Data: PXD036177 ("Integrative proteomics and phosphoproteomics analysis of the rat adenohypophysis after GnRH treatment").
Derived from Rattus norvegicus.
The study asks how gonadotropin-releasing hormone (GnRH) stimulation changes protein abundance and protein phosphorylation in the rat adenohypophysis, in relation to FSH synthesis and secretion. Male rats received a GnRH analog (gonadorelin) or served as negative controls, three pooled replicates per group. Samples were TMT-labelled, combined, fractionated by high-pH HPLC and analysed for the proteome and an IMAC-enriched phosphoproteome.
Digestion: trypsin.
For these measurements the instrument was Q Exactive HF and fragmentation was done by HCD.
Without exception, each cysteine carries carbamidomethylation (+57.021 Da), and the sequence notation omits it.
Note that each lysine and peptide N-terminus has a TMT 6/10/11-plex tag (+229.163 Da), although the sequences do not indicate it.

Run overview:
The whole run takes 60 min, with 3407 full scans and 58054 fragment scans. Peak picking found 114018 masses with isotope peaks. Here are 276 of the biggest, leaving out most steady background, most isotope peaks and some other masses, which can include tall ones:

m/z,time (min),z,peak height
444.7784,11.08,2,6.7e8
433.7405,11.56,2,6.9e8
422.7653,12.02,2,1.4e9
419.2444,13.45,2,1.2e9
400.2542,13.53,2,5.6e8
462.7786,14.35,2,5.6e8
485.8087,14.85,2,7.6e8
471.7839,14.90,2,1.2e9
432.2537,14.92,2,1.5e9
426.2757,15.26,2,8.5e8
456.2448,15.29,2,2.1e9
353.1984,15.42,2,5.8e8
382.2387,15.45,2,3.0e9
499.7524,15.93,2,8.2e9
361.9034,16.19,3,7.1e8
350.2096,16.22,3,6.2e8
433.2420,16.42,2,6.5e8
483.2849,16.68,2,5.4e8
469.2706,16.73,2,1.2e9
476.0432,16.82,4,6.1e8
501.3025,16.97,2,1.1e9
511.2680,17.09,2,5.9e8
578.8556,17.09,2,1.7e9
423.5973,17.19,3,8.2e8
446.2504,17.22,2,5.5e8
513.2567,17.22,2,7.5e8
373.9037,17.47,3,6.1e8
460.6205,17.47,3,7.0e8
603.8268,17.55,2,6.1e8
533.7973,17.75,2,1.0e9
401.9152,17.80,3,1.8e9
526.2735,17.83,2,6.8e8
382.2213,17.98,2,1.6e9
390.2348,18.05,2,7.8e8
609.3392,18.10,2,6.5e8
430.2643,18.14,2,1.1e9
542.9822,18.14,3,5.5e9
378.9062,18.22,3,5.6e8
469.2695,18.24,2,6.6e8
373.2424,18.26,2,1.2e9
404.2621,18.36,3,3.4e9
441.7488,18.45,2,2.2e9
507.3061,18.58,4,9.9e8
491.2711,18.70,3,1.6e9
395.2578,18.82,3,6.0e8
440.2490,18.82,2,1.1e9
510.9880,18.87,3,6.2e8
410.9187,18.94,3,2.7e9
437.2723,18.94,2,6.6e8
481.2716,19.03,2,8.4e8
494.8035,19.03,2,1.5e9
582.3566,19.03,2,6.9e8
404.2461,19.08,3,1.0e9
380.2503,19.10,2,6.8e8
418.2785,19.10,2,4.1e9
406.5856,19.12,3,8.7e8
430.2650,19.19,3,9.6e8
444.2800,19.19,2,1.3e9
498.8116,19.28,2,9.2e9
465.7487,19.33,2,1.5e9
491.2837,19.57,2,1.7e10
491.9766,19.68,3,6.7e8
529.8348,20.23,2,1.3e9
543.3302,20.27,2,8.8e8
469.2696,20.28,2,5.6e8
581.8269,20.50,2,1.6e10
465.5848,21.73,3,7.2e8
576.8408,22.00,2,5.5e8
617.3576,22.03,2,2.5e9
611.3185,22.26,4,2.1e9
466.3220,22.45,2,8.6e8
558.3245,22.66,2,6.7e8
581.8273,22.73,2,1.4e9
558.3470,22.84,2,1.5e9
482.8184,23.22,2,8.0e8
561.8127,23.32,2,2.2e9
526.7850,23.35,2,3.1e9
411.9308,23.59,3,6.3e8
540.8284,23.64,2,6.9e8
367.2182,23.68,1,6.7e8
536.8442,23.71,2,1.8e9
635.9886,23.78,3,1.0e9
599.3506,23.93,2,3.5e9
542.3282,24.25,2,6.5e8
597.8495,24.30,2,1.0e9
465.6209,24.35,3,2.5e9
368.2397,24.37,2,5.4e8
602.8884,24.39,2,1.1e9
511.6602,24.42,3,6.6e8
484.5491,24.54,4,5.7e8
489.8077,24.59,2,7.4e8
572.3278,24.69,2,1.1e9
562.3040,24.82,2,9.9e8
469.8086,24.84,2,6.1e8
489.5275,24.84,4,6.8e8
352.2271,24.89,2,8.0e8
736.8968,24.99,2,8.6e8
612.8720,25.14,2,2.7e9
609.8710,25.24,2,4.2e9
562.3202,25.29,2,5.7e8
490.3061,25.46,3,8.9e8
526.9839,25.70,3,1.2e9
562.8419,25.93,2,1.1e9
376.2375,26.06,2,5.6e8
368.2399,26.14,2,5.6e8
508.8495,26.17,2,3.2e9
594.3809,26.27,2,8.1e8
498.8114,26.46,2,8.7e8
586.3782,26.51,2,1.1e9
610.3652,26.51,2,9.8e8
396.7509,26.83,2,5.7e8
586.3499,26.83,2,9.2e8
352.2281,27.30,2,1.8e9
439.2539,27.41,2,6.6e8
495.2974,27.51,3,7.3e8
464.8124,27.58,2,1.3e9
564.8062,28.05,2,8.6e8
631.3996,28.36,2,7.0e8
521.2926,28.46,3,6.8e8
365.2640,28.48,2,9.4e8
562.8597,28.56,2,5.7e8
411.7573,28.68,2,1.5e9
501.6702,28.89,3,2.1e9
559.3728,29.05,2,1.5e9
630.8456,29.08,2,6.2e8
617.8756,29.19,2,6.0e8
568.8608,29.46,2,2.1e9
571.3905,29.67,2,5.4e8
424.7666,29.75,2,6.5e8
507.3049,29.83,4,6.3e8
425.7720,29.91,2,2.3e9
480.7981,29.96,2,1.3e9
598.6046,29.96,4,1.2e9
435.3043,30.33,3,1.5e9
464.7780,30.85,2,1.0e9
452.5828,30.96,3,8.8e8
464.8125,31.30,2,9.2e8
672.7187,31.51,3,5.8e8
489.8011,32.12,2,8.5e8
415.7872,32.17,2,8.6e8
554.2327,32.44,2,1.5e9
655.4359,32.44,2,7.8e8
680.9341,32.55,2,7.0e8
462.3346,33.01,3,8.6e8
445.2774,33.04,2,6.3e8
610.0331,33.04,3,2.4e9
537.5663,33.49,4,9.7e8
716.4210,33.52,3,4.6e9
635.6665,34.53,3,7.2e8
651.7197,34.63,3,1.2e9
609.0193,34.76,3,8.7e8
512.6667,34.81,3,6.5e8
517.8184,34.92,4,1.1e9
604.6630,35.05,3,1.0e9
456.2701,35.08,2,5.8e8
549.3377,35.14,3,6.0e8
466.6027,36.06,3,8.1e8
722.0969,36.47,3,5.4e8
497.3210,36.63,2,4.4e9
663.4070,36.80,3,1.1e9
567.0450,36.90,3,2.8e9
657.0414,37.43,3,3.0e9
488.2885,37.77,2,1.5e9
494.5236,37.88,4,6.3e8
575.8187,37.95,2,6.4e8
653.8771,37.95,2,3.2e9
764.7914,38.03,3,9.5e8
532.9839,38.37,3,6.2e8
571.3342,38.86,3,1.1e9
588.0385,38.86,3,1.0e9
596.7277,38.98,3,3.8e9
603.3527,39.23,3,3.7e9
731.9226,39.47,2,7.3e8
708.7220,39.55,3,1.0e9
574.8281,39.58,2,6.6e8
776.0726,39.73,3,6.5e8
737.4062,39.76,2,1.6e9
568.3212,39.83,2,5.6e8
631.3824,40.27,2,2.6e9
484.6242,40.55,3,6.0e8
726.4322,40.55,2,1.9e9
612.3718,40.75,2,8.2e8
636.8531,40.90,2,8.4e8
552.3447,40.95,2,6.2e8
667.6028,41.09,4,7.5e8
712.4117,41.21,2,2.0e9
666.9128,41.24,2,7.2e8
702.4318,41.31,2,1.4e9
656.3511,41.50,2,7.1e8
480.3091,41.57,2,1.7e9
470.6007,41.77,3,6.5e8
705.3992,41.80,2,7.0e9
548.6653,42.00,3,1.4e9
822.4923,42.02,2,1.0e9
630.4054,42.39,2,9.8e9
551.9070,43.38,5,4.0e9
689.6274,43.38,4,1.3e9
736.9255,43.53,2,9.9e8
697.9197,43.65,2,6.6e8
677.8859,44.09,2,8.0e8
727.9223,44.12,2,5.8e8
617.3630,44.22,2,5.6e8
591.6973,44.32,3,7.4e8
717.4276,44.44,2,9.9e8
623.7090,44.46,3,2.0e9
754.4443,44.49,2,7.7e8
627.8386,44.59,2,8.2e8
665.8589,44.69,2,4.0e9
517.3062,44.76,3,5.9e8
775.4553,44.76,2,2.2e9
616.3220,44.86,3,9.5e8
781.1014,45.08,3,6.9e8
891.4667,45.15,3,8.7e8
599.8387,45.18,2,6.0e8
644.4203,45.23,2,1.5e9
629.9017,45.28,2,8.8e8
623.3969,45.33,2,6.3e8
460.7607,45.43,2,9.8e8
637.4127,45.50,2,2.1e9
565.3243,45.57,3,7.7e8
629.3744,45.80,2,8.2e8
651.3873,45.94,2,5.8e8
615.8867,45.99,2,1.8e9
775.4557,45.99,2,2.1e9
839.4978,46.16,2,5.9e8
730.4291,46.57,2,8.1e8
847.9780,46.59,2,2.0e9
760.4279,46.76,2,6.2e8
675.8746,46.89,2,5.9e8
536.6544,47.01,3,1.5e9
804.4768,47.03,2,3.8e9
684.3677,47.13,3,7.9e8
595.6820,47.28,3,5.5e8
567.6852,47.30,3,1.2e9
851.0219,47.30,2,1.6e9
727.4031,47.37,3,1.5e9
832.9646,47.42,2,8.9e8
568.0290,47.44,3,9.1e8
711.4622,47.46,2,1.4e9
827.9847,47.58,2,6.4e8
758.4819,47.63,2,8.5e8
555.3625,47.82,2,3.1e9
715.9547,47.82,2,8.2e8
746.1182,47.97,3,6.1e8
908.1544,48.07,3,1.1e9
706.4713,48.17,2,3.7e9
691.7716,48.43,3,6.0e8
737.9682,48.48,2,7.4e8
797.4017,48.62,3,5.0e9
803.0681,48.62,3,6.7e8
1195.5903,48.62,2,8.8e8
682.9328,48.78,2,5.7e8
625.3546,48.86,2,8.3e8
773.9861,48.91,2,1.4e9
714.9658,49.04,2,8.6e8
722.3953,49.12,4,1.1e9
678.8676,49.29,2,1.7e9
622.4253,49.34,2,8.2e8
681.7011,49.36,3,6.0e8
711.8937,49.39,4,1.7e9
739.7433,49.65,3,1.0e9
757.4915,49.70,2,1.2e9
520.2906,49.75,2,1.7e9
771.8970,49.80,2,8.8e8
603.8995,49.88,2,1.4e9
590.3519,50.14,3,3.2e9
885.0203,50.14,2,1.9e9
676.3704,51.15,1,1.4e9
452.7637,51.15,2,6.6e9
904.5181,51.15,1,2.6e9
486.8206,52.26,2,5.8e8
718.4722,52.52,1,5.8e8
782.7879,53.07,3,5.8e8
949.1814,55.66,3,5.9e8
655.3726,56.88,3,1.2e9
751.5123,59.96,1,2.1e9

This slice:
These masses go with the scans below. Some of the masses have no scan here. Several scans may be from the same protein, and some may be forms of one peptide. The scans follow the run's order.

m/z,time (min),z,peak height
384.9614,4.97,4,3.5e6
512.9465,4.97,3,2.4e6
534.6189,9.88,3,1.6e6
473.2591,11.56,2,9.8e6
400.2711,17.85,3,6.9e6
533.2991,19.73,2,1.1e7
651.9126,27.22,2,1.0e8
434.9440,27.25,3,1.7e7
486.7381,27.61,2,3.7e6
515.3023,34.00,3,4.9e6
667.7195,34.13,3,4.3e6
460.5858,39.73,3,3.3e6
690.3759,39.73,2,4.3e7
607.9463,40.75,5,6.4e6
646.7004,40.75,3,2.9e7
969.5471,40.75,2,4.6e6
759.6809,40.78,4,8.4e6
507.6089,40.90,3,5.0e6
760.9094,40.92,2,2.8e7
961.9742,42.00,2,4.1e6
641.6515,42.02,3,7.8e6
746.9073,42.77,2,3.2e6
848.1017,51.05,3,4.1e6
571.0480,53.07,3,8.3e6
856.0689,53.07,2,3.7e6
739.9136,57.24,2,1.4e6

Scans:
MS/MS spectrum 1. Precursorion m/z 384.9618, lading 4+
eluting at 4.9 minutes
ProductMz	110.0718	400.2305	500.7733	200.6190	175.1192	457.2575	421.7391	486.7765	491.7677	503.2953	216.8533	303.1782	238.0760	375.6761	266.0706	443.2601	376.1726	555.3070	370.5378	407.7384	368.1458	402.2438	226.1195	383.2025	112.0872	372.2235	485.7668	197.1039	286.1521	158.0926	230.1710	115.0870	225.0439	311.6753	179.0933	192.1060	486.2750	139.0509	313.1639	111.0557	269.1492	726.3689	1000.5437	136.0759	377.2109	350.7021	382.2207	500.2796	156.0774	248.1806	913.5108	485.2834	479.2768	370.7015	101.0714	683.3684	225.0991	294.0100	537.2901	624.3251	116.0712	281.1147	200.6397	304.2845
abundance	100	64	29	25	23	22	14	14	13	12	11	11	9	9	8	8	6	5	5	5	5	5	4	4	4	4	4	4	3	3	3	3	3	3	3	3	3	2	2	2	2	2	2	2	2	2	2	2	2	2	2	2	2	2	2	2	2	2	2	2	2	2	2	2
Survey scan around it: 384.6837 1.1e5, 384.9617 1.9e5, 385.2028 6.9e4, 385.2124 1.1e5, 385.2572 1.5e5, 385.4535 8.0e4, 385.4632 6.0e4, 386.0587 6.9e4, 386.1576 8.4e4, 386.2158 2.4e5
Peptide call: REGQAAASHPQR
Confidence in the match: 0.99
From: Endoplasmic reticulum metallopeptidase 1 (Ermp1, Q6UPR8)
Fragment ions: 101.0714 immonium Q | 110.0718 immonium H | 112.0872 immonium R-NH3 | 158.0926 y1-NH3 | 175.1192 y1 | 192.1060 y3-NH3++ | 197.1039 internal SH-CO | 200.6190 y3++ | 225.0991 internal SH | 226.1195 internal PQ | 230.1710 whole tag | 269.1492 y4++ | 286.1521 y2-NH3 | 303.1782 y2 | 350.7021 b4++ | 377.2109 b5-H2O++ | 382.2207 y3-H2O | 383.2025 y3-NH3 | 400.2305 y3 | 421.7391 b6++ | 457.2575 b7++ | 491.7677 b8-H2O++ | 500.7733 b8++ | 537.2901 y4 | 555.3070 b3-NH3 | 624.3251 y5 | 683.3684 b4-NH3 | 913.5108 b7 | 1000.5437 b8

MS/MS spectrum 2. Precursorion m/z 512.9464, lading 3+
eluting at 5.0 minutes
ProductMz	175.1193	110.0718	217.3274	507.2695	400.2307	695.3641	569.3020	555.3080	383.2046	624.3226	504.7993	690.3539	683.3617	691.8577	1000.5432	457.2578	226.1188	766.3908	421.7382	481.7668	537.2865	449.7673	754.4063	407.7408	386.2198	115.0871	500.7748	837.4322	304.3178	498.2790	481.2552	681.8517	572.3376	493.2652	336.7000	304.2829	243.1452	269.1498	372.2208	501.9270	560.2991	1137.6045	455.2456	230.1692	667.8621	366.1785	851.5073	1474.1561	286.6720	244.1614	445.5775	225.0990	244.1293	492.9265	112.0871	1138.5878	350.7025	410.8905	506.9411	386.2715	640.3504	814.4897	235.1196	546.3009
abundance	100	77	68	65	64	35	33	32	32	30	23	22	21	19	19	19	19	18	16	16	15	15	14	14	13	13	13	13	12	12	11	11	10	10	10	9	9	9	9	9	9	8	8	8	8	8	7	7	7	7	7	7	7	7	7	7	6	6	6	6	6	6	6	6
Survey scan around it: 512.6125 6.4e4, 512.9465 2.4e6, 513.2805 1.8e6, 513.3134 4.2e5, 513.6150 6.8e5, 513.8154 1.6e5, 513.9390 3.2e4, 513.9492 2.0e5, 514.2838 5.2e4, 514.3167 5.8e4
Same neutral mass as scan 1, at another charge and at about the same time. Shared peaks include scan 1's b7++, b8, b8++, y1, y3, y4, y4++ and y5.
Peptide call: REGQAAASHPQR
Confidence in the match: 0.99
From: Endoplasmic reticulum metallopeptidase 1 (Ermp1, Q6UPR8)
Fragment ions: 110.0718 immonium H | 112.0871 immonium R-NH3 | 175.1193 y1 | 225.0990 internal SH | 226.1188 internal PQ | 230.1692 whole tag | 235.1196 internal HP | 269.1498 y4++ | 286.6720 b3++ | 350.7025 b4++ | 383.2046 y3-NH3 | 386.2198 b5++ | 386.2715 b1 | 400.2307 y3 | 421.7382 b6++ | 457.2578 b7++ | 500.7748 b8++ | 506.9411 p-H2O+++ | 507.2695 p-NH3+++ | 537.2865 y4 | 555.3080 b3-NH3 | 560.2991 b9-H2O++ | 569.3020 b9++ | 572.3376 b3 | 624.3226 y5 | 681.8517 b11++ | 683.3617 b4-NH3 | 695.3641 y6 | 754.4063 b5-NH3 | 766.3908 y7 | 837.4322 y8 | 1000.5432 b8 | 1137.6045 b9

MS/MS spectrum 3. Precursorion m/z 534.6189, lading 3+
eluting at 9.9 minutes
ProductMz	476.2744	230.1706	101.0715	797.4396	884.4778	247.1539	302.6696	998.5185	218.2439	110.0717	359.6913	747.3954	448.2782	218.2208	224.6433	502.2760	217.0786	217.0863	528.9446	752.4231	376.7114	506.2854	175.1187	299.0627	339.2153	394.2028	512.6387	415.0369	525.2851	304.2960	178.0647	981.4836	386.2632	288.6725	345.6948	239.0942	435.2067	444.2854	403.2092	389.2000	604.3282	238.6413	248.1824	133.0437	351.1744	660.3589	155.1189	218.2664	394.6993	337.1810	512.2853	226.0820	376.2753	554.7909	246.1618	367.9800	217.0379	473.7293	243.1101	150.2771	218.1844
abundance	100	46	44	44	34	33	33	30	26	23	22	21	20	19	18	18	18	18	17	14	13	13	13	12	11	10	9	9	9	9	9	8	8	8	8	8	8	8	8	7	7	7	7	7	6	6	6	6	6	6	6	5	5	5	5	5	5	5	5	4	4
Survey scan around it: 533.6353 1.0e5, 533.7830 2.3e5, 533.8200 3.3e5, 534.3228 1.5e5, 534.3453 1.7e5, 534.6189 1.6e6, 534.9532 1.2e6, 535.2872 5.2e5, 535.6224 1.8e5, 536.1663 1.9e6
Peptide call: unassigned

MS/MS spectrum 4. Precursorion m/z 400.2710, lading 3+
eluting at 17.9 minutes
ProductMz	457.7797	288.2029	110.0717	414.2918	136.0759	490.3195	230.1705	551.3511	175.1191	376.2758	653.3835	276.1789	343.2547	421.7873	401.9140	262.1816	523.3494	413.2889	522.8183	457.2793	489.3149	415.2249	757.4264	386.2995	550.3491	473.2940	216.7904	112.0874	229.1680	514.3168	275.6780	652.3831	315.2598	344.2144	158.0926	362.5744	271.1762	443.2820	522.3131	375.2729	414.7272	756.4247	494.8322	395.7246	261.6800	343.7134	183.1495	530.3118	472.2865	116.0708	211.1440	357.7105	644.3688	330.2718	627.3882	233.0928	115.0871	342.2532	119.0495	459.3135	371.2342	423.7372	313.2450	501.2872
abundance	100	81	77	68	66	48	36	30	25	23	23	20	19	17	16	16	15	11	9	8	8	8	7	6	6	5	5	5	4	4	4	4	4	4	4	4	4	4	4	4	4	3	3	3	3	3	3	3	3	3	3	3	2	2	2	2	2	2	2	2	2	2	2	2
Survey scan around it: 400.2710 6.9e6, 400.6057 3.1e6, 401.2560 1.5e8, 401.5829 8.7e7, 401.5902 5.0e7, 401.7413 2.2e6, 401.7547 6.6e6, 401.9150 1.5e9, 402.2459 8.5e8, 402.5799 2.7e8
Peptide call: NIGPLVK
Confidence in the match: 0.35
Alternatives: NVAVIPK 0.10
More than one peptide fits the precursor and some of the fragments.
Fragment ions for the first candidate: 230.1705 whole tag | 344.2144 b1 | 376.2758 y1 | 514.3168 b3

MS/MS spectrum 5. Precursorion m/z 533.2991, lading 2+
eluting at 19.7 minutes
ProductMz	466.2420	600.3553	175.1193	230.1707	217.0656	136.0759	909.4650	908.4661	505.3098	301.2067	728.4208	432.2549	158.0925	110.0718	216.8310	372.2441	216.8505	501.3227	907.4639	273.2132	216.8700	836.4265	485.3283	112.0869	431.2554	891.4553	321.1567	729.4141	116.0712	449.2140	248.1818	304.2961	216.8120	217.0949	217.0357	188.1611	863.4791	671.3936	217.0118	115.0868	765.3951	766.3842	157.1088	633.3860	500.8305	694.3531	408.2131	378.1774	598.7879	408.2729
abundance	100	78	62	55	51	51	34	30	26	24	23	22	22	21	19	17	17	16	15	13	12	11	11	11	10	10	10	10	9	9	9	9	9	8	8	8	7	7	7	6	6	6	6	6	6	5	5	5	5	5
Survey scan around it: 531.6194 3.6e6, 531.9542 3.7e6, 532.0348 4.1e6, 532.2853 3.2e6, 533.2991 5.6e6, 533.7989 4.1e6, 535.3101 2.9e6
Peptide call: AAIDAGYR
Confidence in the match: 0.99
From: Aldo-keto reductase family 1 member B7 (Akr1b7, Q5RJP0)
Fragment ions: 112.0869 immonium R-NH3 | 136.0759 immonium Y | 157.1088 y1-H2O | 158.0925 y1-NH3 | 175.1193 y1 | 230.1707 whole tag | 273.2132 a1 | 301.2067 b1 | 321.1567 y2-NH3 | 372.2441 b2 | 378.1774 y3-NH3 | 449.2140 y4-NH3 | 466.2420 y4 | 485.3283 b3 | 600.3553 b4 | 671.3936 b5 | 694.3531 y6 | 728.4208 b6 | 765.3951 y7

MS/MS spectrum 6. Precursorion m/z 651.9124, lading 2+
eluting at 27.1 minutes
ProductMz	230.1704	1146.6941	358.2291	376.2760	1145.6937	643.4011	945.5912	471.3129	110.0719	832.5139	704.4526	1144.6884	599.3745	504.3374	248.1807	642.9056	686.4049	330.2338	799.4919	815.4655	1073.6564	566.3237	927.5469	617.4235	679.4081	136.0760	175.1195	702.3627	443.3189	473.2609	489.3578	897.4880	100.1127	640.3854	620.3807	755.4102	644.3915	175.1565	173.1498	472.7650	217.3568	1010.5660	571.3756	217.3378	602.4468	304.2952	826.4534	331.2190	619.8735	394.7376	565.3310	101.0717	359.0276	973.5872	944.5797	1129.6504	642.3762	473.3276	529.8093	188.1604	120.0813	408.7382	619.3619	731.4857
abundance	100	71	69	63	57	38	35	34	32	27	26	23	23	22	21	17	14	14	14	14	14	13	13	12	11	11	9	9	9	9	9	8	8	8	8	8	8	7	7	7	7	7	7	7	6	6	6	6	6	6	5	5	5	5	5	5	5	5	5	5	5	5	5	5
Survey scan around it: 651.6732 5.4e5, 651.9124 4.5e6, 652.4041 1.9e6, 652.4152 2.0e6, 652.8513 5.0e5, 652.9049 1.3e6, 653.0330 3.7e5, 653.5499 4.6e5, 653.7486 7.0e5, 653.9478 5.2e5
Peptide call: QIQSLQK
Confidence in the match: 0.99
From: cAMP-dependent protein kinase type I-alpha regulatory subunit (Prkar1a, P09456)
Fragment ions: 101.0717 immonium Q | 230.1704 whole tag | 330.2338 a1 | 358.2291 b1 | 376.2760 y1 | 443.3189 a2 | 471.3129 b2 | 504.3374 y2 | 571.3756 a3 | 599.3745 b3 | 617.4235 y3 | 642.9056 p-H2O++ | 643.4011 p-NH3++ | 686.4049 b4 | 704.4526 y4 | 799.4919 b5 | 832.5139 y5 | 927.5469 b6 | 945.5912 y6

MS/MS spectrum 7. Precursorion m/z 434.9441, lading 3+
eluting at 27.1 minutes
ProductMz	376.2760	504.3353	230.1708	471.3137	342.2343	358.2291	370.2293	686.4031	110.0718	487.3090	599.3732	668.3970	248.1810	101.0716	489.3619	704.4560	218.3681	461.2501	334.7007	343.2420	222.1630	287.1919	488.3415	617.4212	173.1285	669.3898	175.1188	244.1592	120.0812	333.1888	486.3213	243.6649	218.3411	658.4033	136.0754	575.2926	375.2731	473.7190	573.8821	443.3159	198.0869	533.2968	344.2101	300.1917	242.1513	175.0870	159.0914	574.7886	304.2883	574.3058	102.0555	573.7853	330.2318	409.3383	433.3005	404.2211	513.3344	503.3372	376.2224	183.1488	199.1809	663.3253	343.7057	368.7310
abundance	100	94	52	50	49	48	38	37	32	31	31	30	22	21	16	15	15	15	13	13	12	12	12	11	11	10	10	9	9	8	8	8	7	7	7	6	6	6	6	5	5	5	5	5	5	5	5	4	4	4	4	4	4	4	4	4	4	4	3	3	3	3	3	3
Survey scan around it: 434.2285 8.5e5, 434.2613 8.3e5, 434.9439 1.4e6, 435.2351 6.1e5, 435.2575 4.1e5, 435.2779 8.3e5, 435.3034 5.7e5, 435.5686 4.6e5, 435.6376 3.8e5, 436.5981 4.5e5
Same neutral mass as scan 6, at another charge and at about the same time. Shared peaks include scan 6's b1, b2, b3, b4, y1, y2, y3 and y4.
Peptide call: QIQSLQK
Confidence in the match: 0.99
From: cAMP-dependent protein kinase type I-alpha regulatory subunit (Prkar1a, P09456)
Fragment ions: 101.0716 immonium Q | 230.1708 whole tag | 242.1513 internal IQ | 244.1592 y2-NH3++ | 330.2318 a1 | 358.2291 b1 | 376.2760 y1 | 443.3159 a2 | 471.3137 b2 | 486.3213 y2-H2O | 487.3090 y2-NH3 | 504.3353 y2 | 599.3732 b3 | 617.4212 y3 | 668.3970 b4-H2O | 686.4031 b4 | 704.4560 y4

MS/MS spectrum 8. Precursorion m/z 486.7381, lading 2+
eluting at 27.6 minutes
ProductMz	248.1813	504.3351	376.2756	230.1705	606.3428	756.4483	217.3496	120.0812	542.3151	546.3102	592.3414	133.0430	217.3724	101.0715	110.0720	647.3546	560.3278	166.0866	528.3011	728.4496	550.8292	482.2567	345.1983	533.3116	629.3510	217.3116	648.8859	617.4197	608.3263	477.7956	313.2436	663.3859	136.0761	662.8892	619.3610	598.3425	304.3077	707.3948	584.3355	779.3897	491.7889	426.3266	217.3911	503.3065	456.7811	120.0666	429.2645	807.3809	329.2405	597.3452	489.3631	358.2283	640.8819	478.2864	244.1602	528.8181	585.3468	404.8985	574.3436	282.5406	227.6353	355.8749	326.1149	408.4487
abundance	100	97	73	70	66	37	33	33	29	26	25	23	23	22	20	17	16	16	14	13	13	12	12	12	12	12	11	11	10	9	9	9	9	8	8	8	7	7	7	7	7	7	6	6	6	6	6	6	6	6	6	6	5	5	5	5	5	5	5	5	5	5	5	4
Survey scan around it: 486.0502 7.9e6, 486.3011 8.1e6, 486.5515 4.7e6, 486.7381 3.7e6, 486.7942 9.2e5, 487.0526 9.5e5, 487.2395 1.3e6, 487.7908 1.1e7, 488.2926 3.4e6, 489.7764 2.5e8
Peptide call: VSSGSCF
Confidence in the match: 0.55
From: Mitochondrial carrier homolog 1 (Mtch1, B0BN30), if the peptide is right
Fragment ions: 120.0812 immonium F | 133.0430 immonium C(cam) | 166.0866 y1 | 230.1705 whole tag | 326.1149 y2 | 329.2405 b1 | 503.3065 b3 | 542.3151 b4-H2O | 560.3278 b4 | 619.3610 a5 | 629.3510 b5-H2O | 647.3546 b5 | 779.3897 a6 | 807.3809 b6

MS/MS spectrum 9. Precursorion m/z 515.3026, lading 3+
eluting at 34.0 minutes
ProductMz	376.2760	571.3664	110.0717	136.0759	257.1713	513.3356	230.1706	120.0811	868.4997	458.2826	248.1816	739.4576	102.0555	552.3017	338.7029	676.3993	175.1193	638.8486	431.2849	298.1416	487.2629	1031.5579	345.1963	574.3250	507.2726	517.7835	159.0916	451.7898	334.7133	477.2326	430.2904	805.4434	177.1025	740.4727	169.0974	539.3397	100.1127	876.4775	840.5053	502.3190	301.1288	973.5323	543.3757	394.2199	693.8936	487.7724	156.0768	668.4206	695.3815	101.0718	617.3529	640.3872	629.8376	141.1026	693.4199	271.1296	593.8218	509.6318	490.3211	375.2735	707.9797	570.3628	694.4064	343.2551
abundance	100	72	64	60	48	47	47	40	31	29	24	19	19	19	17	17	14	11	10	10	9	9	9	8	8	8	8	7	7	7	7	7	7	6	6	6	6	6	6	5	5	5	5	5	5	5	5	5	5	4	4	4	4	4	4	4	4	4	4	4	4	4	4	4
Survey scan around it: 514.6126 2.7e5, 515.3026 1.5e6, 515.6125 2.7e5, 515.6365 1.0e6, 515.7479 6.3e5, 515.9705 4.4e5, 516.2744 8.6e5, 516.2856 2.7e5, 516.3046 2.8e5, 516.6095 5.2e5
Peptide call: DLLPAEYHK
Confidence in the match: 0.99
From: Ribosomal RNA processing 12 (Rrp12, M0R3M8)
Fragment ions: 102.0555 immonium E | 110.0717 immonium H | 136.0759 immonium Y | 141.1026 internal PA-CO | 169.0974 internal PA | 230.1706 whole tag | 257.1713 y2++ | 298.1416 internal PAE | 301.1288 internal YH | 338.7029 y3++ | 345.1963 b1 | 376.2760 y1 | 394.2199 y4-H2O++ | 430.2904 a2 | 458.2826 b2 | 509.6318 p-NH3+++ | 513.3356 y2 | 543.3757 a3 | 571.3664 b3 | 668.4206 b4 | 676.3993 y3 | 739.4576 b5 | 805.4434 y4 | 840.5053 a6 | 868.4997 b6 | 876.4775 y5 | 973.5323 y6 | 1031.5579 b7

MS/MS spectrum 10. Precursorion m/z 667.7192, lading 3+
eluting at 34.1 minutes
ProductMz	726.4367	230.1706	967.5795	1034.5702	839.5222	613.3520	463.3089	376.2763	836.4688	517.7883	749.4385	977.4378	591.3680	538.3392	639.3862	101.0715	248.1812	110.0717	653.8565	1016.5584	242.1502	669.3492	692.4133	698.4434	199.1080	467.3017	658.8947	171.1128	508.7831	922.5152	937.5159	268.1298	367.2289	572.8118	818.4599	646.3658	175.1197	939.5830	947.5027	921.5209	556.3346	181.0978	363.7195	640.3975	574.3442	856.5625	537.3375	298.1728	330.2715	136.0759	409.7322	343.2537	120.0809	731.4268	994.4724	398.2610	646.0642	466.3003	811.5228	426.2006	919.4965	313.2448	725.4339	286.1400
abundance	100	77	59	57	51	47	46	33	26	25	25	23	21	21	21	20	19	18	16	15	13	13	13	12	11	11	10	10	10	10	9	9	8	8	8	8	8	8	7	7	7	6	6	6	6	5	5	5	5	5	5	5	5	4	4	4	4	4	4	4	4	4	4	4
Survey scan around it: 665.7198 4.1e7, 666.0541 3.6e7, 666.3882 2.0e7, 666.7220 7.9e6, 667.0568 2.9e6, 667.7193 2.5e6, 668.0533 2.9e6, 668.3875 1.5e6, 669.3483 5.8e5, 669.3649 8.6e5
Peptide call: PAGTGLLQPTSGTQSK
Confidence in the match: 0.99
From: Replication protein A subunit (Rpa1, A0A0G2KAT3)
Fragment ions: 101.0715 immonium Q | 171.1128 internal GL | 181.0978 internal PT-H2O | 199.1080 internal PT | 230.1706 whole tag | 242.1502 internal LQ | 268.1298 internal PTS-H2O | 286.1400 internal PTS | 376.2763 y1 | 398.2610 b2 | 409.7322 y6-H2O++ | 463.3089 y2 | 508.7831 y8-H2O++ | 517.7883 y8++ | 556.3346 b4 | 572.8118 y9-H2O++ | 574.3442 y3-NH3 | 591.3680 y3 | 613.3520 b5 | 692.4133 y4 | 698.4434 a6 | 726.4367 b6 | 731.4268 y5-H2O | 749.4385 y5 | 811.5228 a7 | 818.4599 y6-H2O | 836.4688 y6 | 839.5222 b7 | 937.5159 y7 | 939.5830 a8 | 967.5795 b8 | 1016.5584 y8-H2O | 1034.5702 y8

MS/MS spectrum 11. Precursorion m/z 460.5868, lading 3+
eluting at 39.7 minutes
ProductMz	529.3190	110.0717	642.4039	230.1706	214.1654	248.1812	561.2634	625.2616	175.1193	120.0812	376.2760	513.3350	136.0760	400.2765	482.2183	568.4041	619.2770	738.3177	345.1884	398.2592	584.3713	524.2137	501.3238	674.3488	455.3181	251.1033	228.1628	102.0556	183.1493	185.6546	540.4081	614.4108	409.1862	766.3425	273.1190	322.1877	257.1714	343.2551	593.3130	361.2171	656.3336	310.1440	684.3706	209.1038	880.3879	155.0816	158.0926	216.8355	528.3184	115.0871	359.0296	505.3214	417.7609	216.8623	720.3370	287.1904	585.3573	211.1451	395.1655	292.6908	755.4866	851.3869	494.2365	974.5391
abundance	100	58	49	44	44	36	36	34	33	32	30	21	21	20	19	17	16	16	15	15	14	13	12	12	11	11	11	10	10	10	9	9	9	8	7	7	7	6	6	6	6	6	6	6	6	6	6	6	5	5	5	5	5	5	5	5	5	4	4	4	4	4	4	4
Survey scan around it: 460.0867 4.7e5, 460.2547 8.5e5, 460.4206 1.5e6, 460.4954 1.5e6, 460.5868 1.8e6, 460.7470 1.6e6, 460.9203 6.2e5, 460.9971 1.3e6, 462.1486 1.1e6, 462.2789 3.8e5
Peptide call: GLEILTDM(+15.99)SR
Confidence in the match: 0.99
From: T-complex protein 1 subunit delta (Cct4, Q7TPB1)
Fragment ions: 102.0556 immonium E | 158.0926 y1-NH3 | 175.1193 y1 | 230.1706 whole tag | 287.1904 b1 | 345.1884 y3-CH4SO | 400.2765 b2 | 409.1862 y3 | 501.3238 a3 | 524.2137 y4 | 529.3190 b3 | 561.2634 y5-CH4SO | 614.4108 a4 | 625.2616 y5 | 642.4039 b4 | 674.3488 y6-CH4SO | 720.3370 y6-H2O | 755.4866 b5

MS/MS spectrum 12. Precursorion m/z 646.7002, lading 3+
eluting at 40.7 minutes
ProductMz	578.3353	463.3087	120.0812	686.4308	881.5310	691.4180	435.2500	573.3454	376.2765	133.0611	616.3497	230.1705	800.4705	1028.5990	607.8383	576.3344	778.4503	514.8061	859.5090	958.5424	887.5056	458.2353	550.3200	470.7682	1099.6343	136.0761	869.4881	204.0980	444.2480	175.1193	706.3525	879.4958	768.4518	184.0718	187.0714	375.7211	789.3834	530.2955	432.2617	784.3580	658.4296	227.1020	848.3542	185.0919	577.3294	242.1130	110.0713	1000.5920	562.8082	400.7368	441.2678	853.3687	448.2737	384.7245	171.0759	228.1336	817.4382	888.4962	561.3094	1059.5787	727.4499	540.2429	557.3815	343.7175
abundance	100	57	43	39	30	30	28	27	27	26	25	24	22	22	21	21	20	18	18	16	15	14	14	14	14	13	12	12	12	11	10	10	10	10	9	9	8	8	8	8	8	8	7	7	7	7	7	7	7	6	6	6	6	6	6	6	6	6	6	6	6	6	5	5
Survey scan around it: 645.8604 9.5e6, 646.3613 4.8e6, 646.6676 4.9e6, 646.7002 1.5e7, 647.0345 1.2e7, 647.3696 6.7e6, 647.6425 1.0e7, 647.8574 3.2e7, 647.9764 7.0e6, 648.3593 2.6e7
Peptide call: ETLLNSATTSLN(+0.98)SK
Confidence in the match: 0.99
From: T-complex protein 1 subunit delta (Cct4, Q7TPB1)
Fragment ions: 230.1705 whole tag | 376.2765 y1 | 432.2617 a2 | 463.3087 y2 | 561.3094 y3-NH3 | 573.3454 b3 | 578.3353 y3 | 658.4296 a4 | 686.4308 b4 | 691.4180 y4 | 778.4503 y5 | 800.4705 b5 | 859.5090 a6 | 869.4881 b6-H2O | 879.4958 y6 | 887.5056 b6 | 958.5424 b7 | 1059.5787 b8

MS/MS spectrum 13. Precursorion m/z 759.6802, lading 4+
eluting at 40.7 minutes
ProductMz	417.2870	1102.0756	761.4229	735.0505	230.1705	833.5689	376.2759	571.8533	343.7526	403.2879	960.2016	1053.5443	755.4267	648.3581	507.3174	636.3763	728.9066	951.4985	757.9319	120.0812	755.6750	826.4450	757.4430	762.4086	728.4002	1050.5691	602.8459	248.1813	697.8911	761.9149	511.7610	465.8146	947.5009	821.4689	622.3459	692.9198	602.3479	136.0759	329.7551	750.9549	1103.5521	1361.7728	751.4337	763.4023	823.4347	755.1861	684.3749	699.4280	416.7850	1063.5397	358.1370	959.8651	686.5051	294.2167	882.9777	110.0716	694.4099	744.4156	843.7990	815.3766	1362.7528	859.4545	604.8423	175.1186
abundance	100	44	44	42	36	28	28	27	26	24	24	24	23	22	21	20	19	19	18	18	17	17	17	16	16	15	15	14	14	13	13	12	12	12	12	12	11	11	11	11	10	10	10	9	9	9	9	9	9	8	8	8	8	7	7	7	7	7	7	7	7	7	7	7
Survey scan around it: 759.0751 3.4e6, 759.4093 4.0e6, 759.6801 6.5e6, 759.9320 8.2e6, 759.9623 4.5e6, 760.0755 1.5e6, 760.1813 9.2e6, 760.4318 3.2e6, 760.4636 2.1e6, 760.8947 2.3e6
Peptide call: KVFPPDEIEQVSNKDDMK
Confidence in the match: 0.99
From: Mitochondrial carrier homolog 1 (Mtch1, B0BN30)
Fragment ions: 120.0812 immonium F | 230.1705 whole tag | 294.2167 b1++ | 343.7526 b2++ | 376.2759 y1 | 417.2870 b3++ | 465.8146 b4++ | 507.3174 y2 | 571.8533 b6++ | 604.8423 y6++ | 622.3459 y3 | 636.3763 b7++ | 648.3581 y7++ | 686.5051 b2 | 692.9198 b8++ | 697.8911 y8++ | 735.0505 y15+++ | 755.1861 p-H2O++++ | 755.4267 p-NH3++++ | 755.6750 p-NH3++++ M+1 | 757.4430 b9++ | 761.9149 y9++ | 821.4689 b10++ | 826.4450 y10++ | 833.5689 b3 | 843.7990 b16+++ | 882.9777 y11++ | 947.5009 y12++ | 1053.5443 y14++ | 1102.0756 y15++

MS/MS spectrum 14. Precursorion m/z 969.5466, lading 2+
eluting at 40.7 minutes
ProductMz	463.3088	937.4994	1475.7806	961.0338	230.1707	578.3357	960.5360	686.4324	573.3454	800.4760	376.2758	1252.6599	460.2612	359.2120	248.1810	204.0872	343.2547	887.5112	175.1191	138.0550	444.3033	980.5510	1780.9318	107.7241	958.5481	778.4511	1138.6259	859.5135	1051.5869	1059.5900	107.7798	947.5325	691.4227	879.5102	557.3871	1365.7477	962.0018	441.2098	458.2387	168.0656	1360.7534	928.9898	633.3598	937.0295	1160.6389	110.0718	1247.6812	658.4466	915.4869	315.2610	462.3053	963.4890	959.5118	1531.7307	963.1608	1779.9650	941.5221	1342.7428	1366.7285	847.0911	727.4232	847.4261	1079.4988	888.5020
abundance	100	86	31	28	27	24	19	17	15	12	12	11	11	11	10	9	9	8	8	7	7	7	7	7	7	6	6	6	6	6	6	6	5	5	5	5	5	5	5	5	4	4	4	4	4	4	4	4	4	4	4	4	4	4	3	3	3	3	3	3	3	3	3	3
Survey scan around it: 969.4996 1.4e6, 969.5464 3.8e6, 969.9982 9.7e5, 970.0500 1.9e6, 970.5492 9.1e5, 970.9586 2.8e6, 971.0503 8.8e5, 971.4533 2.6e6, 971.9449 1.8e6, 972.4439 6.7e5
The same neutral mass as scan 12, at another charge and at about the same time. Recurring here: scan 12's b7, b8, y1, y2, y3, y4, y5 and y6.
Peptide call: ETLLNSATTSLN(+0.98)SK
Confidence in the match: 0.99
From: T-complex protein 1 subunit delta (Cct4, Q7TPB1)
Fragment ions: 230.1707 whole tag | 359.2120 b1 | 376.2758 y1 | 460.2612 b2 | 463.3088 y2 | 573.3454 b3 | 578.3357 y3 | 686.4324 b4 | 691.4227 y4 | 778.4511 y5 | 800.4760 b5 | 859.5135 a6 | 879.5102 y6 | 887.5112 b6 | 941.5221 b7-NH3 | 958.5481 b7 | 960.5360 p-H2O++ | 961.0338 p-NH3++ | 980.5510 y7 | 1051.5869 y8 | 1059.5900 b8 | 1138.6259 y9 | 1160.6389 b9 | 1247.6812 b10 | 1252.6599 y10 | 1342.7428 b11-H2O | 1360.7534 b11 | 1365.7477 y11 | 1475.7806 b12

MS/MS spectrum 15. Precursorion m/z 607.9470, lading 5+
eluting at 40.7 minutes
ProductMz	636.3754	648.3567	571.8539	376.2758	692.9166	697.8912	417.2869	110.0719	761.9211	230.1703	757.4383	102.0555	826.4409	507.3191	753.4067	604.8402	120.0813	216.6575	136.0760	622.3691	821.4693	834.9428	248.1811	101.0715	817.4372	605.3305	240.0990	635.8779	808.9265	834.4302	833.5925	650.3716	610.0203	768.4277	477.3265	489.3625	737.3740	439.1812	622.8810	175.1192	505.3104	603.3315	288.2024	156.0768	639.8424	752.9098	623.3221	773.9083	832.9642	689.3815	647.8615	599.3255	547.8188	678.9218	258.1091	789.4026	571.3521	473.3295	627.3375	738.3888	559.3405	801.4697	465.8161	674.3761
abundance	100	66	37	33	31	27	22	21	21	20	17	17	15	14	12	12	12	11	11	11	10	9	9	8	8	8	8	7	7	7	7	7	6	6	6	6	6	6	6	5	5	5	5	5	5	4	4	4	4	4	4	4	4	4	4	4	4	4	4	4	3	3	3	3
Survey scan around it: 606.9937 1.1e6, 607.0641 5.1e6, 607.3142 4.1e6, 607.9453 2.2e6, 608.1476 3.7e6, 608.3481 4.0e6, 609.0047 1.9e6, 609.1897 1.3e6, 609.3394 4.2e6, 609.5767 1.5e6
The same neutral mass as scan 13, in a different charge state and at about the same time. Recurring here: that scan's b10++, y1, y2, y6++, y7++, y8++, y9++ and y10++.
Peptide call: KVFPPDEIEQVSNKDDMK
Confidence in the match: 0.99
From: Mitochondrial carrier homolog 1 (Mtch1, B0BN30)
Fragment ions: 101.0715 immonium Q | 102.0555 immonium E | 120.0813 immonium F | 230.1703 whole tag | 240.0990 internal EQ-H2O | 258.1091 internal EQ | 376.2758 y1 | 417.2869 b3++ | 439.1812 internal PPDE | 465.8161 b4++ | 507.3191 y2 | 547.8188 y5++ | 559.3405 internal SNK | 571.8539 b6++ | 604.8402 y6++ | 636.3754 b7++ | 639.8424 y7-NH3++ | 648.3567 y7++ | 689.3815 y8-NH3++ | 692.9166 b8++ | 697.8912 y8++ | 737.3740 y4 | 752.9098 y9-H2O++ | 753.4067 y9-NH3++ | 757.4383 b9++ | 761.9211 y9++ | 817.4372 y10-H2O++ | 821.4693 b10++ | 826.4409 y10++

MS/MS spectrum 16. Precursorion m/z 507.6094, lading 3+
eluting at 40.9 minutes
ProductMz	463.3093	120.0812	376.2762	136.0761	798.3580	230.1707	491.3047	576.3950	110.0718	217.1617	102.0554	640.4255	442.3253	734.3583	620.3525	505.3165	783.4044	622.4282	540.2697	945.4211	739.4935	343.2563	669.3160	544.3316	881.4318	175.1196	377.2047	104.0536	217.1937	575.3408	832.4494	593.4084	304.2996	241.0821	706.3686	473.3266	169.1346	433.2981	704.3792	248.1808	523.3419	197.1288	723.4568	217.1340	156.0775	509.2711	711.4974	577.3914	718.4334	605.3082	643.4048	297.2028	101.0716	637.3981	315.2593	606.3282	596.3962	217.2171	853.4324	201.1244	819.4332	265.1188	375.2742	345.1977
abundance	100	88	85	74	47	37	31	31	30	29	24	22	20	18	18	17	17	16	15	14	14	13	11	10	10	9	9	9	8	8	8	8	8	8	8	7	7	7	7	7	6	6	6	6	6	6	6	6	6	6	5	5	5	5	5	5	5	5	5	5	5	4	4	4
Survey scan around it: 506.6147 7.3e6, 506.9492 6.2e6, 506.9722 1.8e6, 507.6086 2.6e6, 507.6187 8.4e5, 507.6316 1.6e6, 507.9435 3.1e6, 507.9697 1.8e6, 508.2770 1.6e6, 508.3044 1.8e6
Peptide call: M(+15.99)YEEFLSK
Confidence in the match: 0.99
From: cAMP-dependent protein kinase type I-alpha regulatory subunit (Prkar1a, P09456) (or a close relative)
Fragment ions: 102.0554 immonium E | 104.0536 immonium M | 120.0812 immonium F | 136.0761 immonium Y | 201.1244 internal LS | 230.1707 whole tag | 376.2762 y1 | 377.2047 b1 | 463.3093 y2 | 540.2697 b2 | 576.3950 y3 | 669.3160 b3 | 723.4568 y4 | 734.3583 b4-CH4SO | 798.3580 b4 | 945.4211 b5

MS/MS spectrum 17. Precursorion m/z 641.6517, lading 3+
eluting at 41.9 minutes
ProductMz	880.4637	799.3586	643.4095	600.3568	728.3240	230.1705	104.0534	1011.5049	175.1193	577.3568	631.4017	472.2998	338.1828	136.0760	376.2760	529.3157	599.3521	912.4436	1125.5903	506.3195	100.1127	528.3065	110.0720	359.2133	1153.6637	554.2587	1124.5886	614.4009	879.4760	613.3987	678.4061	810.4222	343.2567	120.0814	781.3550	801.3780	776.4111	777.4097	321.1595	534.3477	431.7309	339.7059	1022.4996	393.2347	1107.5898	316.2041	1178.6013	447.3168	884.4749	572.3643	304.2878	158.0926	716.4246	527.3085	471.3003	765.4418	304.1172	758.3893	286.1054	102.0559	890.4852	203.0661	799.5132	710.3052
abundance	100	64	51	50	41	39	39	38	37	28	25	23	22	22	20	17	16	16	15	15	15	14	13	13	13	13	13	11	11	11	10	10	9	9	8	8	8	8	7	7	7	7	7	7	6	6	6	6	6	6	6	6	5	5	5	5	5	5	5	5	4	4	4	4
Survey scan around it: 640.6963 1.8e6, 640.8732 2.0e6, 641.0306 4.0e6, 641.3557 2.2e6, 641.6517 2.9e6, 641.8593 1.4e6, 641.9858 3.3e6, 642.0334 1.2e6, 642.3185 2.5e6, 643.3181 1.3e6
Peptide call: YLATSDMLASSSEYR
Confidence in the match: 0.99
From: Endoplasmic reticulum metallopeptidase 1 (Ermp1, Q6UPR8)
Fragment ions: 102.0559 immonium E | 104.0534 immonium M | 136.0760 immonium Y | 158.0926 y1-NH3 | 175.1193 y1 | 203.0661 internal SD | 230.1705 whole tag | 286.1054 internal TSD-H2O | 304.1172 internal TSD | 321.1595 y2-NH3 | 338.1828 y2 | 393.2347 b1 | 506.3195 b2 | 554.2587 y4 | 577.3568 b3 | 678.4061 b4 | 728.3240 y6 | 765.4418 b5 | 781.3550 y7-H2O | 799.3586 y7 | 880.4637 b6 | 912.4436 y8 | 1011.5049 b7 | 1124.5886 b8 | 1125.5903 b8 M+1

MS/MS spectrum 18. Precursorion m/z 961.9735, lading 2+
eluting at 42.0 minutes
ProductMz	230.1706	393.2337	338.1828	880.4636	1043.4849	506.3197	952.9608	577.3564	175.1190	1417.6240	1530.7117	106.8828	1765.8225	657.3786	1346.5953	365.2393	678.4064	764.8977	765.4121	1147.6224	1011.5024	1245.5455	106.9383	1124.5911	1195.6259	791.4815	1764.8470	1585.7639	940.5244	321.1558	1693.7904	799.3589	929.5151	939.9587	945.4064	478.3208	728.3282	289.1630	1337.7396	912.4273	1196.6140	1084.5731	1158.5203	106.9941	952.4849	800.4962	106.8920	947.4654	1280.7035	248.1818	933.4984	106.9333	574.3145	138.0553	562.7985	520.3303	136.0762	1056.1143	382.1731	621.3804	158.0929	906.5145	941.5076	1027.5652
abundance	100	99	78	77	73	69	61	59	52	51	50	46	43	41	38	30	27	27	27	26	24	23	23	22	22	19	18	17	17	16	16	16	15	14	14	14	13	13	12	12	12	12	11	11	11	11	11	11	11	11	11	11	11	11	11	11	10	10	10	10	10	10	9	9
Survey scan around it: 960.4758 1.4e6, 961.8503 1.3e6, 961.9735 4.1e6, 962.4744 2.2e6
The same neutral mass as scan 17, in a different charge state and at about the same time. Shared peaks include that scan's b4, b6, b7, b8, y1, y2, y6 and y7.
Peptide call: YLATSDMLASSSEYR
Confidence in the match: 0.99
From: Endoplasmic reticulum metallopeptidase 1 (Ermp1, Q6UPR8)
Fragment ions: 136.0762 immonium Y | 158.0929 y1-NH3 | 175.1190 y1 | 230.1706 whole tag | 321.1558 y2-NH3 | 338.1828 y2 | 365.2393 a1 | 393.2337 b1 | 478.3208 a2 | 506.3197 b2 | 577.3564 b3 | 678.4064 b4 | 728.3282 y6 | 799.3589 y7 | 880.4636 b6 | 952.9608 p-H2O++ | 1011.5024 b7 | 1043.4849 y9 | 1124.5911 b8 | 1158.5203 y10 | 1195.6259 b9 | 1245.5455 y11 | 1346.5953 y12 | 1417.6240 y13 | 1530.7117 y14 | 1585.7639 b13

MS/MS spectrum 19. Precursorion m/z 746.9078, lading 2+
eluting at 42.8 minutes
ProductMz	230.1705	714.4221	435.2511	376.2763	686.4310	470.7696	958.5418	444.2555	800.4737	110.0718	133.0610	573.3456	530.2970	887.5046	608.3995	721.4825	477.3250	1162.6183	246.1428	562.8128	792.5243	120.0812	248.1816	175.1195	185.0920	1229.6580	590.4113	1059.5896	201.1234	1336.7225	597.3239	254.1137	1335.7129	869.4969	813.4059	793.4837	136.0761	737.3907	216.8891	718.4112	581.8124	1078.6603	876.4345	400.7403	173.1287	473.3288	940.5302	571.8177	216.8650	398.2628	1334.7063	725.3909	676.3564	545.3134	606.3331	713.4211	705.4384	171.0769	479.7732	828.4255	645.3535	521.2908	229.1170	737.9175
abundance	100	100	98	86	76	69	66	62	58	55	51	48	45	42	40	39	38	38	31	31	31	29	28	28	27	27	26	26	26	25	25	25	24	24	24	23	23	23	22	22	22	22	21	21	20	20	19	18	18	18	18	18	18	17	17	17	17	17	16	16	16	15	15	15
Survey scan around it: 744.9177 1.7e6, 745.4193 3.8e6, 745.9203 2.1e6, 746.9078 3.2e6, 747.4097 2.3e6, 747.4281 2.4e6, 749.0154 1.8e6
Against scan 14, the neutral mass is about 445.28 Da lighter. Shared peaks include scan 14's b3, b4, b5, b6, b7 and b8. Moved by the same mass: that scan's y3 to 133.0610 (y1 here), y4 to 246.1428 (y2 here).
Peptide call: ETLLNSATTSLN
Confidence in the match: 0.99
From: T-complex protein 1 subunit delta (Cct4, Q7TPB1)
Fragment ions: 133.0610 y1 | 229.1170 y2-NH3 | 230.1705 whole tag | 246.1428 y2 | 573.3456 b3 | 686.4310 b4 | 800.4737 b5 | 869.4969 b6-H2O | 887.5046 b6 | 940.5302 b7-H2O | 958.5418 b7 | 1059.5896 b8 | 1229.6580 b10-H2O

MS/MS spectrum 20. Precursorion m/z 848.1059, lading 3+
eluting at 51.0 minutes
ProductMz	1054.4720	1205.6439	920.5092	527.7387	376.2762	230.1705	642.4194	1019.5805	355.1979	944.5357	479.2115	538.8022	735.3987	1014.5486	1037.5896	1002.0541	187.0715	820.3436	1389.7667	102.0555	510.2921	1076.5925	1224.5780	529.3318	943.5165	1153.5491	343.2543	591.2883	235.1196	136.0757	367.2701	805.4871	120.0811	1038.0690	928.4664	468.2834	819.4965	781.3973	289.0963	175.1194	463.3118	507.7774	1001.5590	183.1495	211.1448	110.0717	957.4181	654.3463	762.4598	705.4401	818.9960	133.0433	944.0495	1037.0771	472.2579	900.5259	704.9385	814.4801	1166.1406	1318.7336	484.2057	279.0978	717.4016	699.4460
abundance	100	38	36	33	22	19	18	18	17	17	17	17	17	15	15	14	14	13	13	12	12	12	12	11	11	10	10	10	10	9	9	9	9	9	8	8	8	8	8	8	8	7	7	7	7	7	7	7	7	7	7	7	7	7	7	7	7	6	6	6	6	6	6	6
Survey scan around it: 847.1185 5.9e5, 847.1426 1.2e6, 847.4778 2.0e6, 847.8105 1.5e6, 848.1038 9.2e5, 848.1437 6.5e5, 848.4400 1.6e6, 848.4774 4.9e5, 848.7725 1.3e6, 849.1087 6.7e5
Peptide call: IWIYDVGELAVPHNDEWTR
Confidence in the match: 0.99
From: Cytoplasmic dynein 1 intermediate chain 1 (Dync1i1, Q63100)
Fragment ions: 102.0555 immonium E | 110.0717 immonium H | 136.0757 immonium Y | 175.1194 y1 | 187.0715 internal GE | 230.1705 whole tag | 235.1196 internal PH | 279.0978 internal YD | 343.2543 b1 | 479.2115 y7++ | 527.7387 y8++ | 529.3318 b2 | 591.2883 y4 | 642.4194 b3 | 805.4871 b4 | 920.5092 b5 | 957.4181 y7 | 1001.5590 b6-H2O | 1019.5805 b6 | 1054.4720 y8 | 1076.5925 b7 | 1153.5491 y9 | 1205.6439 b8 | 1224.5780 y10 | 1318.7336 b9 | 1389.7667 b10

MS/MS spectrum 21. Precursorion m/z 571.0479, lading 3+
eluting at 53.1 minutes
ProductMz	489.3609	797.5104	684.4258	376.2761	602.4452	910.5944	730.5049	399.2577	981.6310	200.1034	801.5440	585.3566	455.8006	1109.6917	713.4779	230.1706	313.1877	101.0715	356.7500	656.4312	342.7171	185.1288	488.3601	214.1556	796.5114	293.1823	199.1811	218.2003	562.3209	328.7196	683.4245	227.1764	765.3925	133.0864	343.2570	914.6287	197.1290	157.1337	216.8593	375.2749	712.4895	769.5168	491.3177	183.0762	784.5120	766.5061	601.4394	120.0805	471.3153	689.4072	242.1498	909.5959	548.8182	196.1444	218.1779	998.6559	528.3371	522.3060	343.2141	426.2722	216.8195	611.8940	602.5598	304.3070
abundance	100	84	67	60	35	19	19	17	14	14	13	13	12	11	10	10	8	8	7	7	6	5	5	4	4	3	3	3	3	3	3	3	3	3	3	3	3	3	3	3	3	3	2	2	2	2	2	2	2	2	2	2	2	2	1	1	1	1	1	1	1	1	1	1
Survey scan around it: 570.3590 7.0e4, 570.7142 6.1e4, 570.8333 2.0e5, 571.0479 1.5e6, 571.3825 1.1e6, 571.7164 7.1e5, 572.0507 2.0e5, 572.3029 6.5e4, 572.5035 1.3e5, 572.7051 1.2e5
Peptide call: LQGGVLLAQILK
Confidence in the match: 0.99
From: Lysosomal acid phosphatase (Acp2, P20611)
Fragment ions: 101.0715 immonium Q | 157.1337 internal LA-CO | 185.1288 internal LA | 199.1811 internal LL-CO | 200.1034 internal AQ | 214.1556 internal QI-CO | 227.1764 internal LL | 230.1706 whole tag | 242.1498 internal QI | 313.1877 internal LAQ | 343.2570 b1 | 376.2761 y1 | 426.2722 internal LLAQ | 471.3153 b2 | 489.3609 y2 | 528.3371 b3 | 585.3566 b4 | 602.4452 y3 | 656.4312 a5 | 684.4258 b5 | 712.4895 y4-H2O | 713.4779 y4-NH3 | 730.5049 y4 | 769.5168 a6 | 784.5120 y5-NH3 | 797.5104 b6 | 801.5440 y5 | 910.5944 b7 | 914.6287 y6 | 981.6310 b8 | 1109.6917 b9

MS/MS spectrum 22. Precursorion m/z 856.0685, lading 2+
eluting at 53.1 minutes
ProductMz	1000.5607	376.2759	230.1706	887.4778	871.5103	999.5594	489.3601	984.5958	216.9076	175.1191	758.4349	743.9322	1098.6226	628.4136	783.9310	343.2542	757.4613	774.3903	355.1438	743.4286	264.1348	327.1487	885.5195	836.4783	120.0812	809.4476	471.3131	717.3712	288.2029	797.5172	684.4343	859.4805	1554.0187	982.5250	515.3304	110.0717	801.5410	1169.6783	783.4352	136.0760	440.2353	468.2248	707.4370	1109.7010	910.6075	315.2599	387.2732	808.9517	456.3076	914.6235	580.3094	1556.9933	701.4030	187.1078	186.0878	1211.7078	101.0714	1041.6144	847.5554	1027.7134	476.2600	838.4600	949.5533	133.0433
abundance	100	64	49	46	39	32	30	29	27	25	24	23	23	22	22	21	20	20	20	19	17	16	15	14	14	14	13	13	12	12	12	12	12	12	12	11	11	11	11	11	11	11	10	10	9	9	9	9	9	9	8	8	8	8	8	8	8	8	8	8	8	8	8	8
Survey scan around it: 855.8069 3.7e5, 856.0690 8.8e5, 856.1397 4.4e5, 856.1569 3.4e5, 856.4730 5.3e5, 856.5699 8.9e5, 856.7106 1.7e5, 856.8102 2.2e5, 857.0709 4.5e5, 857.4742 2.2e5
Same neutral mass as scan 21, in a different charge state and at about the same time. Shared peaks include scan 21's b2, b5, b6, b9, y1, y2, y5 and y6.
Peptide call: LQGGVLLAQILK
Confidence in the match: 0.99
From: Lysosomal acid phosphatase (Acp2, P20611)
Fragment ions: 101.0714 immonium Q | 230.1706 whole tag | 315.2599 a1 | 343.2542 b1 | 376.2759 y1 | 471.3131 b2 | 489.3601 y2 | 684.4343 b5 | 797.5172 b6 | 801.5410 y5 | 847.5554 p-NH3++ | 914.6235 y6 | 1027.7134 y7 | 1109.7010 b9

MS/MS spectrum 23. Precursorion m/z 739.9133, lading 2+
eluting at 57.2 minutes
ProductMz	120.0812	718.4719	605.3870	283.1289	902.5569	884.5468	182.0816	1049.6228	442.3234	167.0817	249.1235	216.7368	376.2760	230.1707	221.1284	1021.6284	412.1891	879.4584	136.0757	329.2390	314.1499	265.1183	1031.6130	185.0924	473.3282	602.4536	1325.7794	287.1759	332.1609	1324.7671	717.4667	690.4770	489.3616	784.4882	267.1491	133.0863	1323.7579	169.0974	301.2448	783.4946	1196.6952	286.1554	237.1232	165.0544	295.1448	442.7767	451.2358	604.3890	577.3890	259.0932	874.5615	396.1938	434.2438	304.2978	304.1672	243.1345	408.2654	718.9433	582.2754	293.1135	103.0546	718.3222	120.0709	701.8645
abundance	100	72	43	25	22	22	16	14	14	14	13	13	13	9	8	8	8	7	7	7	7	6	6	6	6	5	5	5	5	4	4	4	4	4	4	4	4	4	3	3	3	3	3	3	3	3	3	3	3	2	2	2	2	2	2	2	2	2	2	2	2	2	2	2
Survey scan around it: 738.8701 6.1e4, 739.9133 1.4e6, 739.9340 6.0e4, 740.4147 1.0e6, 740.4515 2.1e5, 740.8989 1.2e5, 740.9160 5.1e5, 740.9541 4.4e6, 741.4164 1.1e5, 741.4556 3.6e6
Peptide call: VLYLPSFFTY
Confidence in the match: 0.99
From: Mitochondrial carrier homolog 1 (Mtch1, B0BN30)
Fragment ions: 120.0812 immonium F | 136.0757 immonium Y | 167.0817 internal PS-H2O | 182.0816 y1 | 185.0924 internal PS | 221.1284 internal FT-CO | 230.1707 whole tag | 249.1235 internal FT | 265.1183 y2-H2O | 267.1491 internal FF-CO | 283.1289 y2 | 295.1448 internal FF | 301.2448 a1 | 314.1499 internal PSF-H2O | 329.2390 b1 | 332.1609 internal PSF | 396.1938 internal FFT | 412.1891 y3-H2O | 442.3234 b2 | 577.3890 a3 | 605.3870 b3 | 690.4770 a4 | 718.4719 b4 | 874.5615 a6 | 884.5468 b6-H2O | 902.5569 b6 | 1021.6284 a7 | 1031.6130 b7-H2O | 1049.6228 b7 | 1196.6952 b8

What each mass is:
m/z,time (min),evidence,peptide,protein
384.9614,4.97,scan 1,REGQAAASHPQR,Ermp1
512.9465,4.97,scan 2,REGQAAASHPQR,Ermp1
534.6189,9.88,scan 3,unknown,-
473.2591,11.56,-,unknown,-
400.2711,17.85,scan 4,NIGPLVK (only a guess),-
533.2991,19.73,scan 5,AAIDAGYR,Akr1b7
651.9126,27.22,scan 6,QIQSLQK,Prkar1a
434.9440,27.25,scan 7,QIQSLQK,Prkar1a
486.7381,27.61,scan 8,VSSGSCF (uncertain),"Mtch1, if the peptide is right"
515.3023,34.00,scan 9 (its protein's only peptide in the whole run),DLLPAEYHK,Rrp12 (rests on one peptide)
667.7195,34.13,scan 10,PAGTGLLQPTSGTQSK,Rpa1
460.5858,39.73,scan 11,GLEILTDM(+15.99)SR,Cct4
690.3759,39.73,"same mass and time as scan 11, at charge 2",GLEILTDM(+15.99)SR,Cct4
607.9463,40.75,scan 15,KVFPPDEIEQVSNKDDMK,Mtch1
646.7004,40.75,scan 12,ETLLNSATTSLN(+0.98)SK,Cct4
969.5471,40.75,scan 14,ETLLNSATTSLN(+0.98)SK,Cct4
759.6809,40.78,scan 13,KVFPPDEIEQVSNKDDMK,Mtch1
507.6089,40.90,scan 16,M(+15.99)YEEFLSK,Prkar1a (or a close relative)
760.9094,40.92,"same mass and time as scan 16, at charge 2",M(+15.99)YEEFLSK,Prkar1a (or a close relative)
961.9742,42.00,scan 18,YLATSDMLASSSEYR,Ermp1
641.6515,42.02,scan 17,YLATSDMLASSSEYR,Ermp1
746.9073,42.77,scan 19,ETLLNSATTSLN,Cct4
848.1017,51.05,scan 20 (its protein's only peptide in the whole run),IWIYDVGELAVPHNDEWTR,Dync1i1 (rests on one peptide)
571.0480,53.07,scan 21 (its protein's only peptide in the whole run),LQGGVLLAQILK,Acp2 (rests on one peptide)
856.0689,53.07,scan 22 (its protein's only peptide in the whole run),LQGGVLLAQILK,Acp2 (rests on one peptide)
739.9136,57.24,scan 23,VLYLPSFFTY,Mtch1

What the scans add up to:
- Scans 1, 2, 17 and 18: 2 peptides of Endoplasmic reticulum metallopeptidase 1 (Ermp1, Q6UPR8). These scans cover residues 20-31 and 375-389 of its 898 residues.
- Scans 6, 7 and 16: 2 peptides of cAMP-dependent protein kinase type I-alpha regulatory subunit (Prkar1a, P09456). These scans cover residues 64-70 and 245-252 of its 381 residues. 1 of the peptides could also come from a close relative.
- Scans 11, 12, 14 and 19: 3 peptides of T-complex protein 1 subunit delta (Cct4, Q7TPB1). These scans cover residues 144-153 and 161-174 of its 539 residues.
- Scans 13, 15 and 23: 2 peptides of Mitochondrial carrier homolog 1 (Mtch1, B0BN30). These scans cover residues 126-135 and 171-188 of its 389 residues. Scan 8 may belong here too.